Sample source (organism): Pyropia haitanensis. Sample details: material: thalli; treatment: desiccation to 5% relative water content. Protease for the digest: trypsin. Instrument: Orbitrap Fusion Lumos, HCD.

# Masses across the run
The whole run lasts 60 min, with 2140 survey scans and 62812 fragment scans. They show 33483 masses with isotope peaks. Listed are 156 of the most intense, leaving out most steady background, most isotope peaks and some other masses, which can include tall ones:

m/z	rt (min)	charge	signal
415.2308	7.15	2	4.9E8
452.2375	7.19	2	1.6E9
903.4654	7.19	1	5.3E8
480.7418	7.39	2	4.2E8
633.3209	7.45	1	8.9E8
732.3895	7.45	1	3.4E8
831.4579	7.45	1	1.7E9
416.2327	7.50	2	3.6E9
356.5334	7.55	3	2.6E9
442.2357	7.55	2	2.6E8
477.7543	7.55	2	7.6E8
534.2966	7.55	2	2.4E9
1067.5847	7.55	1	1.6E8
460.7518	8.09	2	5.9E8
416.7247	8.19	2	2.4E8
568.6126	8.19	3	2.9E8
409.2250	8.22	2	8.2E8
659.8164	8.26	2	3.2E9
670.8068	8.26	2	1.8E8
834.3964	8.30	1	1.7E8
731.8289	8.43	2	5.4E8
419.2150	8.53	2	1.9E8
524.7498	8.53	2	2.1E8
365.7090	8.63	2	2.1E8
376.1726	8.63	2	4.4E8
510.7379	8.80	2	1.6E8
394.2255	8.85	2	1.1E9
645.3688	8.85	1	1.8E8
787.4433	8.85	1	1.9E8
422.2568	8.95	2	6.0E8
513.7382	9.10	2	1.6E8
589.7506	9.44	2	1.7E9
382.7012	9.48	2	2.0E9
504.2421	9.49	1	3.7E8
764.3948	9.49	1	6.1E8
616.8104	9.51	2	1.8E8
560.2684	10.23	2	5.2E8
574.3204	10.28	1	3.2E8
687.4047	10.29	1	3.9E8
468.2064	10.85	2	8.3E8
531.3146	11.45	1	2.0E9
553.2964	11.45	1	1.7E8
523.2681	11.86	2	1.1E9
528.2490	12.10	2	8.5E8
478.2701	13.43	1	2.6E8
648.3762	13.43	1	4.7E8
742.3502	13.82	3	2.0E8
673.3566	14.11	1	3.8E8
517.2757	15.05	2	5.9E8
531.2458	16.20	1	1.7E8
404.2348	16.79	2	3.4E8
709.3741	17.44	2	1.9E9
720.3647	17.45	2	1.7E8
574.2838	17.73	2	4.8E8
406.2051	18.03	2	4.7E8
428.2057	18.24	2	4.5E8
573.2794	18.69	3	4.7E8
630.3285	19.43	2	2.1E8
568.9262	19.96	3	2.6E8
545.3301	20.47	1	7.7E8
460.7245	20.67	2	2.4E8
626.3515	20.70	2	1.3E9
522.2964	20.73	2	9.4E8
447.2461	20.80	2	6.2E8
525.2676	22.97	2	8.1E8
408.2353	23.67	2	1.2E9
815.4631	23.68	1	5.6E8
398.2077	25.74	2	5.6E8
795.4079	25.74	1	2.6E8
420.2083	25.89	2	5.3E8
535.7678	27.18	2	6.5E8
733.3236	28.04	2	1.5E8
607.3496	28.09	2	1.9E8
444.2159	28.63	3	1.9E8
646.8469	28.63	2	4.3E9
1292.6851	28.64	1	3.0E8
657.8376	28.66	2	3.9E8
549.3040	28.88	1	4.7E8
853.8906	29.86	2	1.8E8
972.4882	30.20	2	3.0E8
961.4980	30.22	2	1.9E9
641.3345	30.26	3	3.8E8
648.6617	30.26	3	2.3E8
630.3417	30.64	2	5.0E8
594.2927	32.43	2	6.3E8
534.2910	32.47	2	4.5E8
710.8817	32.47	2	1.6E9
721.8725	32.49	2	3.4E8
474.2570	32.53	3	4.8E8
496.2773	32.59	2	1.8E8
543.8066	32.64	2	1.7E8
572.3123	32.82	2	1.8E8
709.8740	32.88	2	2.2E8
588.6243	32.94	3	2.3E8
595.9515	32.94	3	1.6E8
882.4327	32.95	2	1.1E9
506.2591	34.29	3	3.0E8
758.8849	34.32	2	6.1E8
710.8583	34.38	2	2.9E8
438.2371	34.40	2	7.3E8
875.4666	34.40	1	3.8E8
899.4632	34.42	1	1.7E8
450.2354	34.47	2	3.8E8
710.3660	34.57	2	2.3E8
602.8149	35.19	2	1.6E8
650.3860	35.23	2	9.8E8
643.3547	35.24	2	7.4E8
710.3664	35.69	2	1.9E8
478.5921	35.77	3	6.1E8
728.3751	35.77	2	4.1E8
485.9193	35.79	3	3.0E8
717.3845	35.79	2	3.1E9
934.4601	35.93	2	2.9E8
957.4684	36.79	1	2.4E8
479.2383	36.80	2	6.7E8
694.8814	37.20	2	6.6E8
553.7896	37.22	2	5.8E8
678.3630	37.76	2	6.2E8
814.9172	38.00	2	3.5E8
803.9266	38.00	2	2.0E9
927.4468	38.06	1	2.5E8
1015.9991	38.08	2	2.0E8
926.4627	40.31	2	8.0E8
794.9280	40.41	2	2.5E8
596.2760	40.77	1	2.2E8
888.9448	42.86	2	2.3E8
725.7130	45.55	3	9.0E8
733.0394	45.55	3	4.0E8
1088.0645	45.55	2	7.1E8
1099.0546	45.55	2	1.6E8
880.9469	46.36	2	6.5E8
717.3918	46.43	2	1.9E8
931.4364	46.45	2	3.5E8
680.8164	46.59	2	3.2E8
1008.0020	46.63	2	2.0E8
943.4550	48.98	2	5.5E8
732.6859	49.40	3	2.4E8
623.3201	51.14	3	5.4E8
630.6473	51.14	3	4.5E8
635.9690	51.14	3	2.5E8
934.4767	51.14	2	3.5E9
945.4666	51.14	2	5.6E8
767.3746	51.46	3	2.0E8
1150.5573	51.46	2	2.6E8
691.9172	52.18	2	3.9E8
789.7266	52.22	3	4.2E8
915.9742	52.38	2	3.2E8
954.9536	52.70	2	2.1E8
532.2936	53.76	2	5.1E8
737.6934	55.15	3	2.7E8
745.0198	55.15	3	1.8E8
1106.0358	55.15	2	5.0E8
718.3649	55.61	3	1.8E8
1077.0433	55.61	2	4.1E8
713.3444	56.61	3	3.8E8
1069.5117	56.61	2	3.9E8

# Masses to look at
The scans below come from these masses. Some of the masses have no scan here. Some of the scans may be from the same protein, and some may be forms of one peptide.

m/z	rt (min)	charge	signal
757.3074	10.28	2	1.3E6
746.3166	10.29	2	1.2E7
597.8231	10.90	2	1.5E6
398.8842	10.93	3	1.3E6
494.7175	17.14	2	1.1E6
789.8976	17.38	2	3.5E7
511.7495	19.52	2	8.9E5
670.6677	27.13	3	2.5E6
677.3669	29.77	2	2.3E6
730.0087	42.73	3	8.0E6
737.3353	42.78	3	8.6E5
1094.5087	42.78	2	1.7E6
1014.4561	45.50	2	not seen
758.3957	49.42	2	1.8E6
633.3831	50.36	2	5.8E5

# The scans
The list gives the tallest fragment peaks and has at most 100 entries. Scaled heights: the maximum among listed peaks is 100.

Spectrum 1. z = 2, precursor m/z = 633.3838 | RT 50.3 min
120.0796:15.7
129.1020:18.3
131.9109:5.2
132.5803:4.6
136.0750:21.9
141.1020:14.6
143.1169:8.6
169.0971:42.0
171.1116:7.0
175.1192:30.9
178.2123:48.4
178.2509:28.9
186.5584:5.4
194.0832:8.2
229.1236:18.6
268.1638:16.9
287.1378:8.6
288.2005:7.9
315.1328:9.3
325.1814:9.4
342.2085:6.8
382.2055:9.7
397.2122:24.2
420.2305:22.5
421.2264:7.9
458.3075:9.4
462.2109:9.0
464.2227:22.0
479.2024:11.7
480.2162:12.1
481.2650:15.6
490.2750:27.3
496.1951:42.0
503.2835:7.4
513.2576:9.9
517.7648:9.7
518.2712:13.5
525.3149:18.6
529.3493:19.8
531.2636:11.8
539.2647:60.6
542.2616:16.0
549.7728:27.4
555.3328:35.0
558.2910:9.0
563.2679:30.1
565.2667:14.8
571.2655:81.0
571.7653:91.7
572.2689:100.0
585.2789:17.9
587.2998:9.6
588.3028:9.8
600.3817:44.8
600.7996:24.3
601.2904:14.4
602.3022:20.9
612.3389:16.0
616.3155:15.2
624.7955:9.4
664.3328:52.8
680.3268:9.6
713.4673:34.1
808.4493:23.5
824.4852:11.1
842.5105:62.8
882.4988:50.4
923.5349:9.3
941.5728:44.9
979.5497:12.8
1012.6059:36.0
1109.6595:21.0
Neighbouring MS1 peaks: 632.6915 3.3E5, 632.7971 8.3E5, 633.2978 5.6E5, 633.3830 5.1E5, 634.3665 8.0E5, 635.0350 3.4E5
Assigned peaks: 129.1020 -> a2, 175.1192 -> y1, 268.1638 -> int VPA, 288.2005 -> y2, 325.1814 -> b4, 342.2085 -> y3-NH3, 458.3075 -> y4, 529.3493 -> y5, 555.3328 -> y11(2+), 600.3817 -> y6, 713.4673 -> y7, 808.4493 -> b9, 824.4852 -> y8-H2O, 842.5105 -> y8, 941.5728 -> y9, 1012.6059 -> y10, 1109.6595 -> y11
Best match: GVPAVELAAVAIR (99%)
From: Uncharacterized protein (I4F81_006572, A0ACC3C2N5, Pyropia yezoensis)

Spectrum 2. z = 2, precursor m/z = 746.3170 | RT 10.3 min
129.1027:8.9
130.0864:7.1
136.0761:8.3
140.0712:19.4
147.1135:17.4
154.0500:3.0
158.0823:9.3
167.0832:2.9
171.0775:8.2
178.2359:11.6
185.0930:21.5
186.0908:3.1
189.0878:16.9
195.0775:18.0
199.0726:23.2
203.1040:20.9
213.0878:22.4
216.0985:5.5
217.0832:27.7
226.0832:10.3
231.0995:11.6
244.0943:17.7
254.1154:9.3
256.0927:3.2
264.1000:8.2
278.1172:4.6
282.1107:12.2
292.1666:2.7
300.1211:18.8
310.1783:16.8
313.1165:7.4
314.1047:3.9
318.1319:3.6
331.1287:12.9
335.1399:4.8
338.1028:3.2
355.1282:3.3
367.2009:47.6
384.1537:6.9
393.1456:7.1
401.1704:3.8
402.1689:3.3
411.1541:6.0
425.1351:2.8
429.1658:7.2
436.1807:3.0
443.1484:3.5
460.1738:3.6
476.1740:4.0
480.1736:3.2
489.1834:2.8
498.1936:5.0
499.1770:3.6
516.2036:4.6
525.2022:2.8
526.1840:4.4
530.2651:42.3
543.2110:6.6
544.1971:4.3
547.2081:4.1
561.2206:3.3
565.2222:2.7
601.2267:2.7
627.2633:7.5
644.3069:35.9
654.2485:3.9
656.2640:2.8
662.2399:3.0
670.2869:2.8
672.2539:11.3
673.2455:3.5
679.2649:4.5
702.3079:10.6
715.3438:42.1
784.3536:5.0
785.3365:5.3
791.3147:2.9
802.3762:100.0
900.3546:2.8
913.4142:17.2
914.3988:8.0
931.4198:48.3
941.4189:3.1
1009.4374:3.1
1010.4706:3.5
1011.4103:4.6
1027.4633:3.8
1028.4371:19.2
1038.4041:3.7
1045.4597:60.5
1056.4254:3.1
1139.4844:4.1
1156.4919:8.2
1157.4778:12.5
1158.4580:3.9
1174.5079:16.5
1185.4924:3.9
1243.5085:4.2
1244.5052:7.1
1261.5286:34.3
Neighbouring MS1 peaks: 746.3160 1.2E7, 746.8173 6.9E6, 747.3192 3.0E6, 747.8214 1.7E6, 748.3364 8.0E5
Assigned peaks: 129.1027 -> y1-H2O, 130.0864 -> y1-NH3, 136.0761 -> imm. Y, 147.1135 -> y1, 171.0775 -> int TS-H2O, 189.0878 -> int TS, 199.0726 -> int SE-H2O, 203.1040 -> a2, 213.0878 -> b2-H2O, 216.0985 -> int EN-CO, 217.0832 -> int SE, 226.0832 -> int EN-H2O, 231.0995 -> b2, 244.0943 -> int EN, 278.1172 -> int NY, 292.1666 -> y2-H2O, 300.1211 -> b3-H2O, 310.1783 -> y2, 313.1165 -> int SEN-H2O, 318.1319 -> b3, 331.1287 -> int SEN, 367.2009 -> y3, 429.1658 -> b4-H2O, 530.2651 -> y4, 543.2110 -> b5-H2O, 544.1971 -> b5-NH3, 561.2206 -> b5, 644.3069 -> y5, 672.2539 -> b6-H2O, 715.3438 -> y6, 802.3762 -> y7, 913.4142 -> y8-H2O, 914.3988 -> y8-NH3, 931.4198 -> y8, 1027.4633 -> y9-H2O, 1028.4371 -> y9-NH3, 1045.4597 -> y9, 1156.4919 -> y10-H2O, 1157.4778 -> y10-NH3, 1174.5079 -> y10, 1244.5052 -> y11-NH3, 1261.5286 -> y11
Best match: ETSENESANYGYK (99%)
From: Photosystem II protein D1 (psbA, Q1XDS5, Pyropia yezoensis)

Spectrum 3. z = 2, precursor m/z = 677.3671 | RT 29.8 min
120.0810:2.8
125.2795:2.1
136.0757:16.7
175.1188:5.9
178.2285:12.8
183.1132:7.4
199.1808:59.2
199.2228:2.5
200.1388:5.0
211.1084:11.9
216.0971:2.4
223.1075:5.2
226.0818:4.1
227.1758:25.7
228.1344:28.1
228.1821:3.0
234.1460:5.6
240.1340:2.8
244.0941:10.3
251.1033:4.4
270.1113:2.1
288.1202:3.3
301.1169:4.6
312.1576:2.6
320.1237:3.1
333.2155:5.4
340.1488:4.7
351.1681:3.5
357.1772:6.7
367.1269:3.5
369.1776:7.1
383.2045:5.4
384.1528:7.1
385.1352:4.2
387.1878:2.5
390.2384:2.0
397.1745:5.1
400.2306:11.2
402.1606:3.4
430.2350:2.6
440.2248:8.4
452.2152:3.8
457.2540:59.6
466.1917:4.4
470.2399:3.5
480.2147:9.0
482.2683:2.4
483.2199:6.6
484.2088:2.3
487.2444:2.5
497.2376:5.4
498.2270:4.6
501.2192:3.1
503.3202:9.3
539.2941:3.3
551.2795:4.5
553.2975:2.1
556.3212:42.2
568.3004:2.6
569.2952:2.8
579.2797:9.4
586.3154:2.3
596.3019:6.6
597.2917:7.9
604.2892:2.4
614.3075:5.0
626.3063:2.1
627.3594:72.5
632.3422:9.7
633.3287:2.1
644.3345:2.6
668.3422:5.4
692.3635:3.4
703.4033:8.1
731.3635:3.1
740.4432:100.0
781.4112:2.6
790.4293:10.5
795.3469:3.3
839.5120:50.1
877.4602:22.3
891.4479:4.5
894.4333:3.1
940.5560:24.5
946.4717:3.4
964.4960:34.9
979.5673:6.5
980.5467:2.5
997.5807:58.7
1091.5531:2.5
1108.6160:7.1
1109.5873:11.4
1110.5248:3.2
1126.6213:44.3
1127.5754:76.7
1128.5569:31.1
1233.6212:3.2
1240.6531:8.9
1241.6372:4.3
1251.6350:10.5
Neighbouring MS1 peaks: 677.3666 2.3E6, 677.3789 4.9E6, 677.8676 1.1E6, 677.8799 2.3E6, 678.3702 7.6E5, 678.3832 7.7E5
Assigned peaks: 136.0757 -> imm. Y, 199.1808 -> a2, 227.1758 -> b2, 234.1460 -> y2, 270.1113 -> int SAE-H2O, 288.1202 -> int SAE, 333.2155 -> y3, 390.2384 -> b3, 430.2350 -> y9-H2O(2+), 503.3202 -> y5, 633.3287 -> b6-H2O, 703.4033 -> y7, 790.4293 -> y8, 877.4602 -> y9, 946.4717 -> y10-H2O, 964.4960 -> y10, 1110.5248 -> y11-NH3, 1127.5754 -> y11, 1240.6531 -> y12
Best match: LIYSSSAEGLVSK (99%)
From: Uncharacterized protein (I4F81_003582, A0ACC3BTF6, Pyropia yezoensis)

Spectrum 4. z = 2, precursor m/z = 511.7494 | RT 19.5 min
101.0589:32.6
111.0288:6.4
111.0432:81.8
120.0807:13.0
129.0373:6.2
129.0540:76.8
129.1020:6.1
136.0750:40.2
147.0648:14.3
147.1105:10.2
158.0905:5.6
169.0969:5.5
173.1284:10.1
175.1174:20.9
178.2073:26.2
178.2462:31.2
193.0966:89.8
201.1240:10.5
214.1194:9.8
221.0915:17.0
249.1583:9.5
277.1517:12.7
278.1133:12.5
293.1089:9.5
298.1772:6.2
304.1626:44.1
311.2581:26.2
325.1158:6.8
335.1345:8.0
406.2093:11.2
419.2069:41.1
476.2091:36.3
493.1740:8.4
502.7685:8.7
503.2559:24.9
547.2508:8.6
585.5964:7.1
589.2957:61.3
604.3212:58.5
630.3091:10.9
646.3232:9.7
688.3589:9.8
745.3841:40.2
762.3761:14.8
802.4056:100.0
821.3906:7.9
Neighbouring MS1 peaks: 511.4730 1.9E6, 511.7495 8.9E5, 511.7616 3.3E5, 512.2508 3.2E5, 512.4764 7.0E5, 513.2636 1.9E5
Assigned peaks: 136.0750 -> imm. Y, 158.0905 -> y1-NH3, 175.1174 -> y1, 193.0966 -> a2, 214.1194 -> int GGV, 221.0915 -> b2, 278.1133 -> b3, 304.1626 -> y2, 335.1345 -> b4, 476.2091 -> y4, 589.2957 -> y5, 688.3589 -> y6, 745.3841 -> y7, 802.4056 -> y8
Best match: GYGGVLGDER (99%)
From: Uncharacterized protein (I4F81_007547, A0ACC3C5J2, Pyropia yezoensis)

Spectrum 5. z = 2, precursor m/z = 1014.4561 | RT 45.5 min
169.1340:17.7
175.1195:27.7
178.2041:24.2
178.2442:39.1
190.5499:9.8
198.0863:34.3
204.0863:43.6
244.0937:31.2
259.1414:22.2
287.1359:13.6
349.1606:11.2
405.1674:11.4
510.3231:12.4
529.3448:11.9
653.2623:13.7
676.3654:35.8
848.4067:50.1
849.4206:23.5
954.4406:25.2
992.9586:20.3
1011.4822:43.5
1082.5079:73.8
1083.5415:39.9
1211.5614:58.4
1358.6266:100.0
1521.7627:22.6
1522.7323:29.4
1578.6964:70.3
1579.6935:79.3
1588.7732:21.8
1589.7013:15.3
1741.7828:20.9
Assigned peaks: 175.1195 -> y1, 198.0863 -> b3-H2O, 259.1414 -> y2-NH3, 287.1359 -> b4, 676.3654 -> y6, 848.4067 -> y8, 1011.4822 -> y9, 1082.5079 -> y10, 1211.5614 -> y11, 1358.6266 -> y12, 1578.6964 -> y14, 1579.6935 -> y14 iso1, 1741.7828 -> y15
Best match: GTGAYGYFQ[Deamidated]AYGDESALTR (99%)
From: Uncharacterized protein (I4F81_003722, A0ACC3BU93, Pyropia yezoensis)

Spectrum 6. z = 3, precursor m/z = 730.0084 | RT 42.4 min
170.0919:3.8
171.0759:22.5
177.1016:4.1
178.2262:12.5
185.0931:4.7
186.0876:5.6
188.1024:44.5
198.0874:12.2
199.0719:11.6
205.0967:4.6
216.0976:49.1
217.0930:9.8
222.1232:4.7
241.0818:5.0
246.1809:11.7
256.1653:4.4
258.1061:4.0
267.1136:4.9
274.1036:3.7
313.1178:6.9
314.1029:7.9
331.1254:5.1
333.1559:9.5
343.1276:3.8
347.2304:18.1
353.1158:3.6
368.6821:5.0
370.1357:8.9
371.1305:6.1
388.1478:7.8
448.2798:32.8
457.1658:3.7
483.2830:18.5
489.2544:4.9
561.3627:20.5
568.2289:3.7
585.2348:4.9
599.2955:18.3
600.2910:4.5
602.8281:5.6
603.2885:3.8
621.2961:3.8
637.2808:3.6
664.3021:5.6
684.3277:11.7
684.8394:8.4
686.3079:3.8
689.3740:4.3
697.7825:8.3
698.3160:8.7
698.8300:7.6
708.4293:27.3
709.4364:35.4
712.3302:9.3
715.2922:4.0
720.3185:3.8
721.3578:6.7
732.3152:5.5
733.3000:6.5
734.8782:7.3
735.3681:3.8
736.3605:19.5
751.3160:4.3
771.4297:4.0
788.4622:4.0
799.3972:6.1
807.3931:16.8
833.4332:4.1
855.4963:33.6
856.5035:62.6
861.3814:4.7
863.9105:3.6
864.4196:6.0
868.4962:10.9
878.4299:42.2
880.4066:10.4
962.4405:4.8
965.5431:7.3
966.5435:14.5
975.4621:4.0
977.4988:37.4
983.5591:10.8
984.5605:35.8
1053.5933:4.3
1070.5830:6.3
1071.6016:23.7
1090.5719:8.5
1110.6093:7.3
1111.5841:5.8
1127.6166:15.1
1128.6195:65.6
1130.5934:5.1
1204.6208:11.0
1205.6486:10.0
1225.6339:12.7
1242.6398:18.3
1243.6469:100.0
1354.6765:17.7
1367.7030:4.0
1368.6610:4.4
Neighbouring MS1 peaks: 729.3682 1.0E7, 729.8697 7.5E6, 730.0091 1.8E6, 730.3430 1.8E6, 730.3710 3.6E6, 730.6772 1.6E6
Assigned peaks: 177.1016 -> a2, 205.0967 -> b2, 333.1559 -> b3, 368.6821 -> y6(2+), 489.2544 -> y9(2+), 599.2955 -> y5, 734.8782 -> y13(2+), 736.3605 -> y6, 799.3972 -> y14(2+), 807.3931 -> y7, 863.9105 -> y15(2+), 864.4196 -> y15(2+) iso1, 878.4299 -> y8, 977.4988 -> y9, 1090.5719 -> y10, 1204.6208 -> y11, 1367.7030 -> y12
Best match: FGQEEETYNIVAAHGYFGR (99%)
From: Photosystem II protein D1 (psbA, Q1XDS5, Pyropia yezoensis)
Likely interfering peptide: DTNGSQFFLTTVK (2+), giving 246.1809 -> y2, 331.1254 -> b3, 347.2304 -> y3, 388.1478 -> b4, 448.2798 -> y4, 561.3627 -> y5, 708.4293 -> y6, 855.4963 -> y7, 983.5591 -> y8, 1127.6166 -> y10

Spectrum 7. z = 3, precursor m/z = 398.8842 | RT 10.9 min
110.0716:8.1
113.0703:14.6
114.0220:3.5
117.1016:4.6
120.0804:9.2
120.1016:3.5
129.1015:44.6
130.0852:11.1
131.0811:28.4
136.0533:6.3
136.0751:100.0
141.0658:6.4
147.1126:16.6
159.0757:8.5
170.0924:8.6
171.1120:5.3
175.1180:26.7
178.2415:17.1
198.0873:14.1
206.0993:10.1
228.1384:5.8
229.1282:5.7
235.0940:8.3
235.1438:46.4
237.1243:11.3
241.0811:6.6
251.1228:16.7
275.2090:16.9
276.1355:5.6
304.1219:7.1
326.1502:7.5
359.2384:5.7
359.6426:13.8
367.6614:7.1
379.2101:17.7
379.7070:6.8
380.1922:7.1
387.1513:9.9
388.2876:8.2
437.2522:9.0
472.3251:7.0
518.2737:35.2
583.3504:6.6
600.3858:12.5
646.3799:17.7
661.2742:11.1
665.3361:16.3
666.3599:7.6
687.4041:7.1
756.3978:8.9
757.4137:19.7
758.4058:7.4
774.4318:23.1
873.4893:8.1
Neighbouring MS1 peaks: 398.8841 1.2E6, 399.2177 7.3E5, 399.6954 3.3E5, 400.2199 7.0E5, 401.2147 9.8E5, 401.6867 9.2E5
Assigned peaks: 129.1015 -> y1-H2O, 130.0852 -> y1-NH3, 131.0811 -> a2, 136.0751 -> imm. Y, 141.0658 -> b2-H2O, 147.1126 -> y1, 159.0757 -> b2, 275.2090 -> y2, 379.2101 -> y6-NH3(2+), 387.1513 -> int QEE, 388.2876 -> y3, 437.2522 -> y7(2+), 646.3799 -> y5, 661.2742 -> b6-NH3, 757.4137 -> y6-NH3, 774.4318 -> y6, 873.4893 -> y7
Best match: GTYVQEEIKK (99%)
From: Uncharacterized protein (I4F81_003722, A0ACC3BU93, Pyropia yezoensis)

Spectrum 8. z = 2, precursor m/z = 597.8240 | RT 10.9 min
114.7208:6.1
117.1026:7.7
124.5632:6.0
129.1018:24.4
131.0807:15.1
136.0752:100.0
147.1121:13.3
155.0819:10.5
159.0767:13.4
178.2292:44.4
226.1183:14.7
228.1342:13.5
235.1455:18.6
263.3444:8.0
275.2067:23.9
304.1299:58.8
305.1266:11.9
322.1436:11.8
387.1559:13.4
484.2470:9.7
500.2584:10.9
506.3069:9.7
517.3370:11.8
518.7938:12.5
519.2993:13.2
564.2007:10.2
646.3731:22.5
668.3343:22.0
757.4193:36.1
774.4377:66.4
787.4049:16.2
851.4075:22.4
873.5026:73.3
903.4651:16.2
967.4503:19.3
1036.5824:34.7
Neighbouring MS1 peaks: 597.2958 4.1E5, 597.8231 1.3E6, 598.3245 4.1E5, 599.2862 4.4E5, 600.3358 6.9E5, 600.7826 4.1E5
The same neutral mass as scan 7, at another charge and at about the same time. Shared peaks include that scan's b2, y1, y2, y5, y6 and y7.
Assigned peaks: 129.1018 -> y1-H2O, 131.0807 -> a2, 136.0752 -> imm. Y, 147.1121 -> y1, 159.0767 -> b2, 228.1342 -> int VQ, 275.2067 -> y2, 304.1299 -> b3-H2O, 322.1436 -> b3, 517.3370 -> y4, 518.7938 -> y8(2+), 519.2993 -> y8(2+) iso1, 646.3731 -> y5, 757.4193 -> y6-NH3, 774.4377 -> y6, 873.5026 -> y7, 1036.5824 -> y8
Best match: GTYVQEEIKK (99%)
From: Uncharacterized protein (I4F81_003722, A0ACC3BU93, Pyropia yezoensis)

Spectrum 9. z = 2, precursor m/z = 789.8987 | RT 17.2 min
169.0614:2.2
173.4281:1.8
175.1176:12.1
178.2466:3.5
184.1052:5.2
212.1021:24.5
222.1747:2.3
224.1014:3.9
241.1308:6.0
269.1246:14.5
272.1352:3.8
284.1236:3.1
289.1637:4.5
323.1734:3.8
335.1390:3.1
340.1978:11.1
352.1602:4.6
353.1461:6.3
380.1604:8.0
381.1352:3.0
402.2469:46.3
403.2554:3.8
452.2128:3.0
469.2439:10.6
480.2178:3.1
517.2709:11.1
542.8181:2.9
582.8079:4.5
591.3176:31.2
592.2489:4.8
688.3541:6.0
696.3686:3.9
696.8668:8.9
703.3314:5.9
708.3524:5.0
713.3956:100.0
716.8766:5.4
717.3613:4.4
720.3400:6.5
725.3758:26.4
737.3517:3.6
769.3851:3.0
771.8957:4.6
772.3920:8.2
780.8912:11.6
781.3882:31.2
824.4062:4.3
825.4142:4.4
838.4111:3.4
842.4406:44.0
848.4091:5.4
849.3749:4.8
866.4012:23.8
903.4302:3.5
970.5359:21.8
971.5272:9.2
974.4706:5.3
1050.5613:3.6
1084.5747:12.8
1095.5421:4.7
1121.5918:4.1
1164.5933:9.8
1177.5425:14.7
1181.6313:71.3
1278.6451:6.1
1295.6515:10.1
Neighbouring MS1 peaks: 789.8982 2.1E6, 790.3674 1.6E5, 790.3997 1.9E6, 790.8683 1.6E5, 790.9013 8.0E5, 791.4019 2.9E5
Assigned peaks: 169.0614 -> b2-H2O, 175.1176 -> y1, 212.1021 -> int PN, 269.1246 -> int GPN, 272.1352 -> y2-NH3, 284.1236 -> b3, 289.1637 -> y2, 340.1978 -> int PNK, 380.1604 -> b4-H2O, 381.1352 -> b4-NH3, 402.2469 -> y3, 469.2439 -> int PNKE, 517.2709 -> y4, 582.8079 -> y10-NH3(2+), 591.3176 -> y10(2+), 688.3541 -> y12-NH3(2+), 696.3686 -> y6-NH3, 696.8668 -> y12(2+), 713.3956 -> y6, 716.8766 -> y13-NH3(2+), 720.3400 -> b7-NH3, 725.3758 -> y13(2+), 737.3517 -> b7, 780.8912 -> p-H2O(2+), 781.3882 -> p-NH3(2+), 825.4142 -> y7-NH3, 838.4111 -> a8, 842.4406 -> y7, 849.3749 -> b8-NH3, 866.4012 -> b8, 970.5359 -> y8, 1084.5747 -> y9, 1164.5933 -> y10-NH3, 1177.5425 -> b11, 1181.6313 -> y10, 1278.6451 -> y11-NH3, 1295.6515 -> y11
Best match: [Acetyl]-SGPNPNKEPVDLNR (99%)
From: Photosystem II reaction center protein L (psbL, Q1XD98, Pyropia yezoensis)

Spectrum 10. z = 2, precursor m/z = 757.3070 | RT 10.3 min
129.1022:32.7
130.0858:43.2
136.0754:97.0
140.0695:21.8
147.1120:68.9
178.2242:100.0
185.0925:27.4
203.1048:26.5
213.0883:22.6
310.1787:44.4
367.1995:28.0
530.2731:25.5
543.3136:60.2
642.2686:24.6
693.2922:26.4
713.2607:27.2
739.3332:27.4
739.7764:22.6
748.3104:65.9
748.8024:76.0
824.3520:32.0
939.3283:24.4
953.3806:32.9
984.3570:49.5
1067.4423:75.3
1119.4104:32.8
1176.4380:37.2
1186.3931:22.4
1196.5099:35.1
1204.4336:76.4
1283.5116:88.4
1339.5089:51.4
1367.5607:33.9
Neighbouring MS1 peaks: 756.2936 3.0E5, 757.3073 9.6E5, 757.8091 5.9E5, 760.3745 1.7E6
Against scan 2, this peptide measures about 21.98 Da heavier. Shared peaks include scan 2's y1, y2 and y3. Shifted by that mass: that scan's y8 to 953.3806, y9 to 1067.4423, y11 to 1283.5116.
Assigned peaks: 129.1022 -> y1-H2O, 130.0858 -> y1-NH3, 136.0754 -> imm. Y, 147.1120 -> y1, 203.1048 -> a2, 213.0883 -> b2-H2O, 310.1787 -> y2, 367.1995 -> y3, 642.2686 -> y11(2+), 748.3104 -> p-H2O(2+), 748.8024 -> p-NH3(2+), 953.3806 -> y8, 984.3570 -> b9, 1067.4423 -> y9, 1176.4380 -> a11, 1204.4336 -> b11, 1283.5116 -> y11, 1367.5607 -> y12-NH3
Best match: ETSENESANYGYK, carrying a sodium ion in place of a proton (+21.982 Da) at an undetermined site (90%)
From: Photosystem II protein D1 (psbA, Q1XDS5, Pyropia yezoensis)

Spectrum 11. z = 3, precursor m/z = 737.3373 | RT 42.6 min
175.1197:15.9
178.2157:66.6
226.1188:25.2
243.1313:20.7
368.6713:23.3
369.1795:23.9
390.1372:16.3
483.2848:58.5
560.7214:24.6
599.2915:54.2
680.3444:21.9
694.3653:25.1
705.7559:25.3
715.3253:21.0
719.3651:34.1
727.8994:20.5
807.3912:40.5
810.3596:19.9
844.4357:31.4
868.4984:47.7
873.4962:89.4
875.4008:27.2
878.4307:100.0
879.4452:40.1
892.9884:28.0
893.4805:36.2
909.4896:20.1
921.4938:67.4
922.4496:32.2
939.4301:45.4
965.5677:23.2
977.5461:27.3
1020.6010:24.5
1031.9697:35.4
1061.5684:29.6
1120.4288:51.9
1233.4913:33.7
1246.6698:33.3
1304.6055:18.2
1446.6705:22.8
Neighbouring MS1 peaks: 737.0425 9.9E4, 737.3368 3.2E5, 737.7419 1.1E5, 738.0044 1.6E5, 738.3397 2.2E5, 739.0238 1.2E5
Assigned peaks: 175.1197 -> y1, 599.2915 -> y5, 807.3912 -> y7, 878.4307 -> y8, 939.4301 -> y16(2+), 1031.9697 -> y18(2+), 1120.4288 -> b9
Best match: FGQEEETYNIVAAHGYFGR + a sodium ion in place of a proton (+21.982 Da) (site open) (40%); or something unlisted (60%)
From: Photosystem II protein D1 (psbA, Q1XDS5, Pyropia yezoensis), if the peptide is right

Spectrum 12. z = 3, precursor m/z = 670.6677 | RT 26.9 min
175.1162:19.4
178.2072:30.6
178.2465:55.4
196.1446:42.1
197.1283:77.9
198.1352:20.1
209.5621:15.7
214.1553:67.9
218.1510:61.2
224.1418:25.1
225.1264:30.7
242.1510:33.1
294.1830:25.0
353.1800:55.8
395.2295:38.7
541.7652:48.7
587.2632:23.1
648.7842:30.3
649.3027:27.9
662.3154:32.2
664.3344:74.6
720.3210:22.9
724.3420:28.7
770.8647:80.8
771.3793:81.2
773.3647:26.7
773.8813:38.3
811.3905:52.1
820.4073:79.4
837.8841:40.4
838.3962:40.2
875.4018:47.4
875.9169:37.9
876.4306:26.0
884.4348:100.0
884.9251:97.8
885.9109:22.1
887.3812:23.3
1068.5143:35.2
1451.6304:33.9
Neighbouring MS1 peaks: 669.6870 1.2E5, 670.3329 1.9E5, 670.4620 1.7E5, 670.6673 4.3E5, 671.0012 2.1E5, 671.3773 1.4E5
Assigned peaks: 214.1553 -> a2, 218.1510 -> y2, 224.1418 -> b2-H2O, 225.1264 -> b2-NH3, 242.1510 -> b2, 353.1800 -> b3-NH3, 664.3344 -> p-H2O(3+), 770.8647 -> y13(2+), 773.3647 -> b13-H2O(2+), 811.3905 -> y7, 820.4073 -> y14(2+), 837.8841 -> b14-H2O(2+), 838.3962 -> b14-NH3(2+), 875.9169 -> y15-NH3(2+), 884.4348 -> y15(2+), 1068.5143 -> b9-NH3
Best match: QIQVTDRDELSYDEVAK isolated at M+1 (90%)
From: Uncharacterized protein (I4F81_003582, A0ACC3BTF6, Pyropia yezoensis)

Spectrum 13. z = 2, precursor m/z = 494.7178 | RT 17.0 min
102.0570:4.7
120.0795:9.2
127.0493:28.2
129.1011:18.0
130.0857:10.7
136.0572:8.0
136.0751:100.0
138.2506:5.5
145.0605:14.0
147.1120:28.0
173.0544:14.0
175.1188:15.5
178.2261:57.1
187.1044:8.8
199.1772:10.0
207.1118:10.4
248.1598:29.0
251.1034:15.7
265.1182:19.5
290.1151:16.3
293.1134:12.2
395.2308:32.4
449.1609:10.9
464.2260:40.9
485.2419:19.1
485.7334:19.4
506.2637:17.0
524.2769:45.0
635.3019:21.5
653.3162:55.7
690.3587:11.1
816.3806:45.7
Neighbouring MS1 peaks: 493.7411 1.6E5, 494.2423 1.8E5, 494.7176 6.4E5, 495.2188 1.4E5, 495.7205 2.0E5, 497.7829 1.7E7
Assigned peaks: 120.0795 -> imm. F, 129.1011 -> y1-H2O, 130.0857 -> y1-NH3, 136.0751 -> imm. Y, 145.0605 -> a2, 147.1120 -> y1, 173.0544 -> b2, 248.1598 -> y2, 265.1182 -> int YE-CO, 293.1134 -> int YE, 395.2308 -> y3, 506.2637 -> y4-H2O, 524.2769 -> y4, 635.3019 -> y5-H2O, 653.3162 -> y5, 816.3806 -> y6
Best match: GDYEEFTK (99%)
From: Uncharacterized protein (I4F81_003582, A0ACC3BTF6, Pyropia yezoensis)

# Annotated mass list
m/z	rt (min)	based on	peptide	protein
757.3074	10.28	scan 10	ETSENESANYGYK, carrying a sodium ion in place of a proton (+21.982 Da) at an undetermined site	psbA
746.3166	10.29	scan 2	ETSENESANYGYK	psbA
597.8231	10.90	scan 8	GTYVQEEIKK	Uncharacterized protein (A0ACC3BU93)
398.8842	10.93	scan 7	GTYVQEEIKK	Uncharacterized protein (A0ACC3BU93)
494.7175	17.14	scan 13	GDYEEFTK	Uncharacterized protein (A0ACC3BTF6)
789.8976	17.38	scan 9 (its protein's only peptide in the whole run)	[Acetyl]-SGPNPNKEPVDLNR	psbL (rests on one peptide)
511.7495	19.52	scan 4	GYGGVLGDER	Uncharacterized protein (A0ACC3C5J2)
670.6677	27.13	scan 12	QIQVTDRDELSYDEVAK isolated at M+1	Uncharacterized protein (A0ACC3BTF6)
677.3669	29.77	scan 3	LIYSSSAEGLVSK	Uncharacterized protein (A0ACC3BTF6)
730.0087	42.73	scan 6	FGQEEETYNIVAAHGYFGR	psbA
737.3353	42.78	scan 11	FGQEEETYNIVAAHGYFGR with a sodium ion in place of a proton (+21.982 Da); the site is not settled (only a guess)	psbA, if the peptide is right
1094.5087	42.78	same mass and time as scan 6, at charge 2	FGQEEETYNIVAAHGYFGR	psbA
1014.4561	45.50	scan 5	GTGAYGYFQ[Deamidated]AYGDESALTR	Uncharacterized protein (A0ACC3BU93)
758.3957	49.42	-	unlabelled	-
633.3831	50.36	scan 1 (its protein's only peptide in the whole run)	GVPAVELAAVAIR	Uncharacterized protein (A0ACC3C2N5) (rests on one peptide)

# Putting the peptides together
- Scans 2, 6 and 10: 2 peptides of Photosystem II protein D1 (psbA, Q1XDS5, Pyropia yezoensis). These scans cover residues 226-257 of its 360 residues. Scan 11 may belong here too.
- Scans 3, 12 and 13: 3 peptides of Uncharacterized protein (I4F81_003582, A0ACC3BTF6, Pyropia yezoensis). These scans cover residues 19-26, 68-80 and 88-104 of its 113 residues.
- Scans 5, 7 and 8: 2 peptides of Uncharacterized protein (I4F81_003722, A0ACC3BU93, Pyropia yezoensis). These scans cover residues 171-189 and 525-534 of its 611 residues.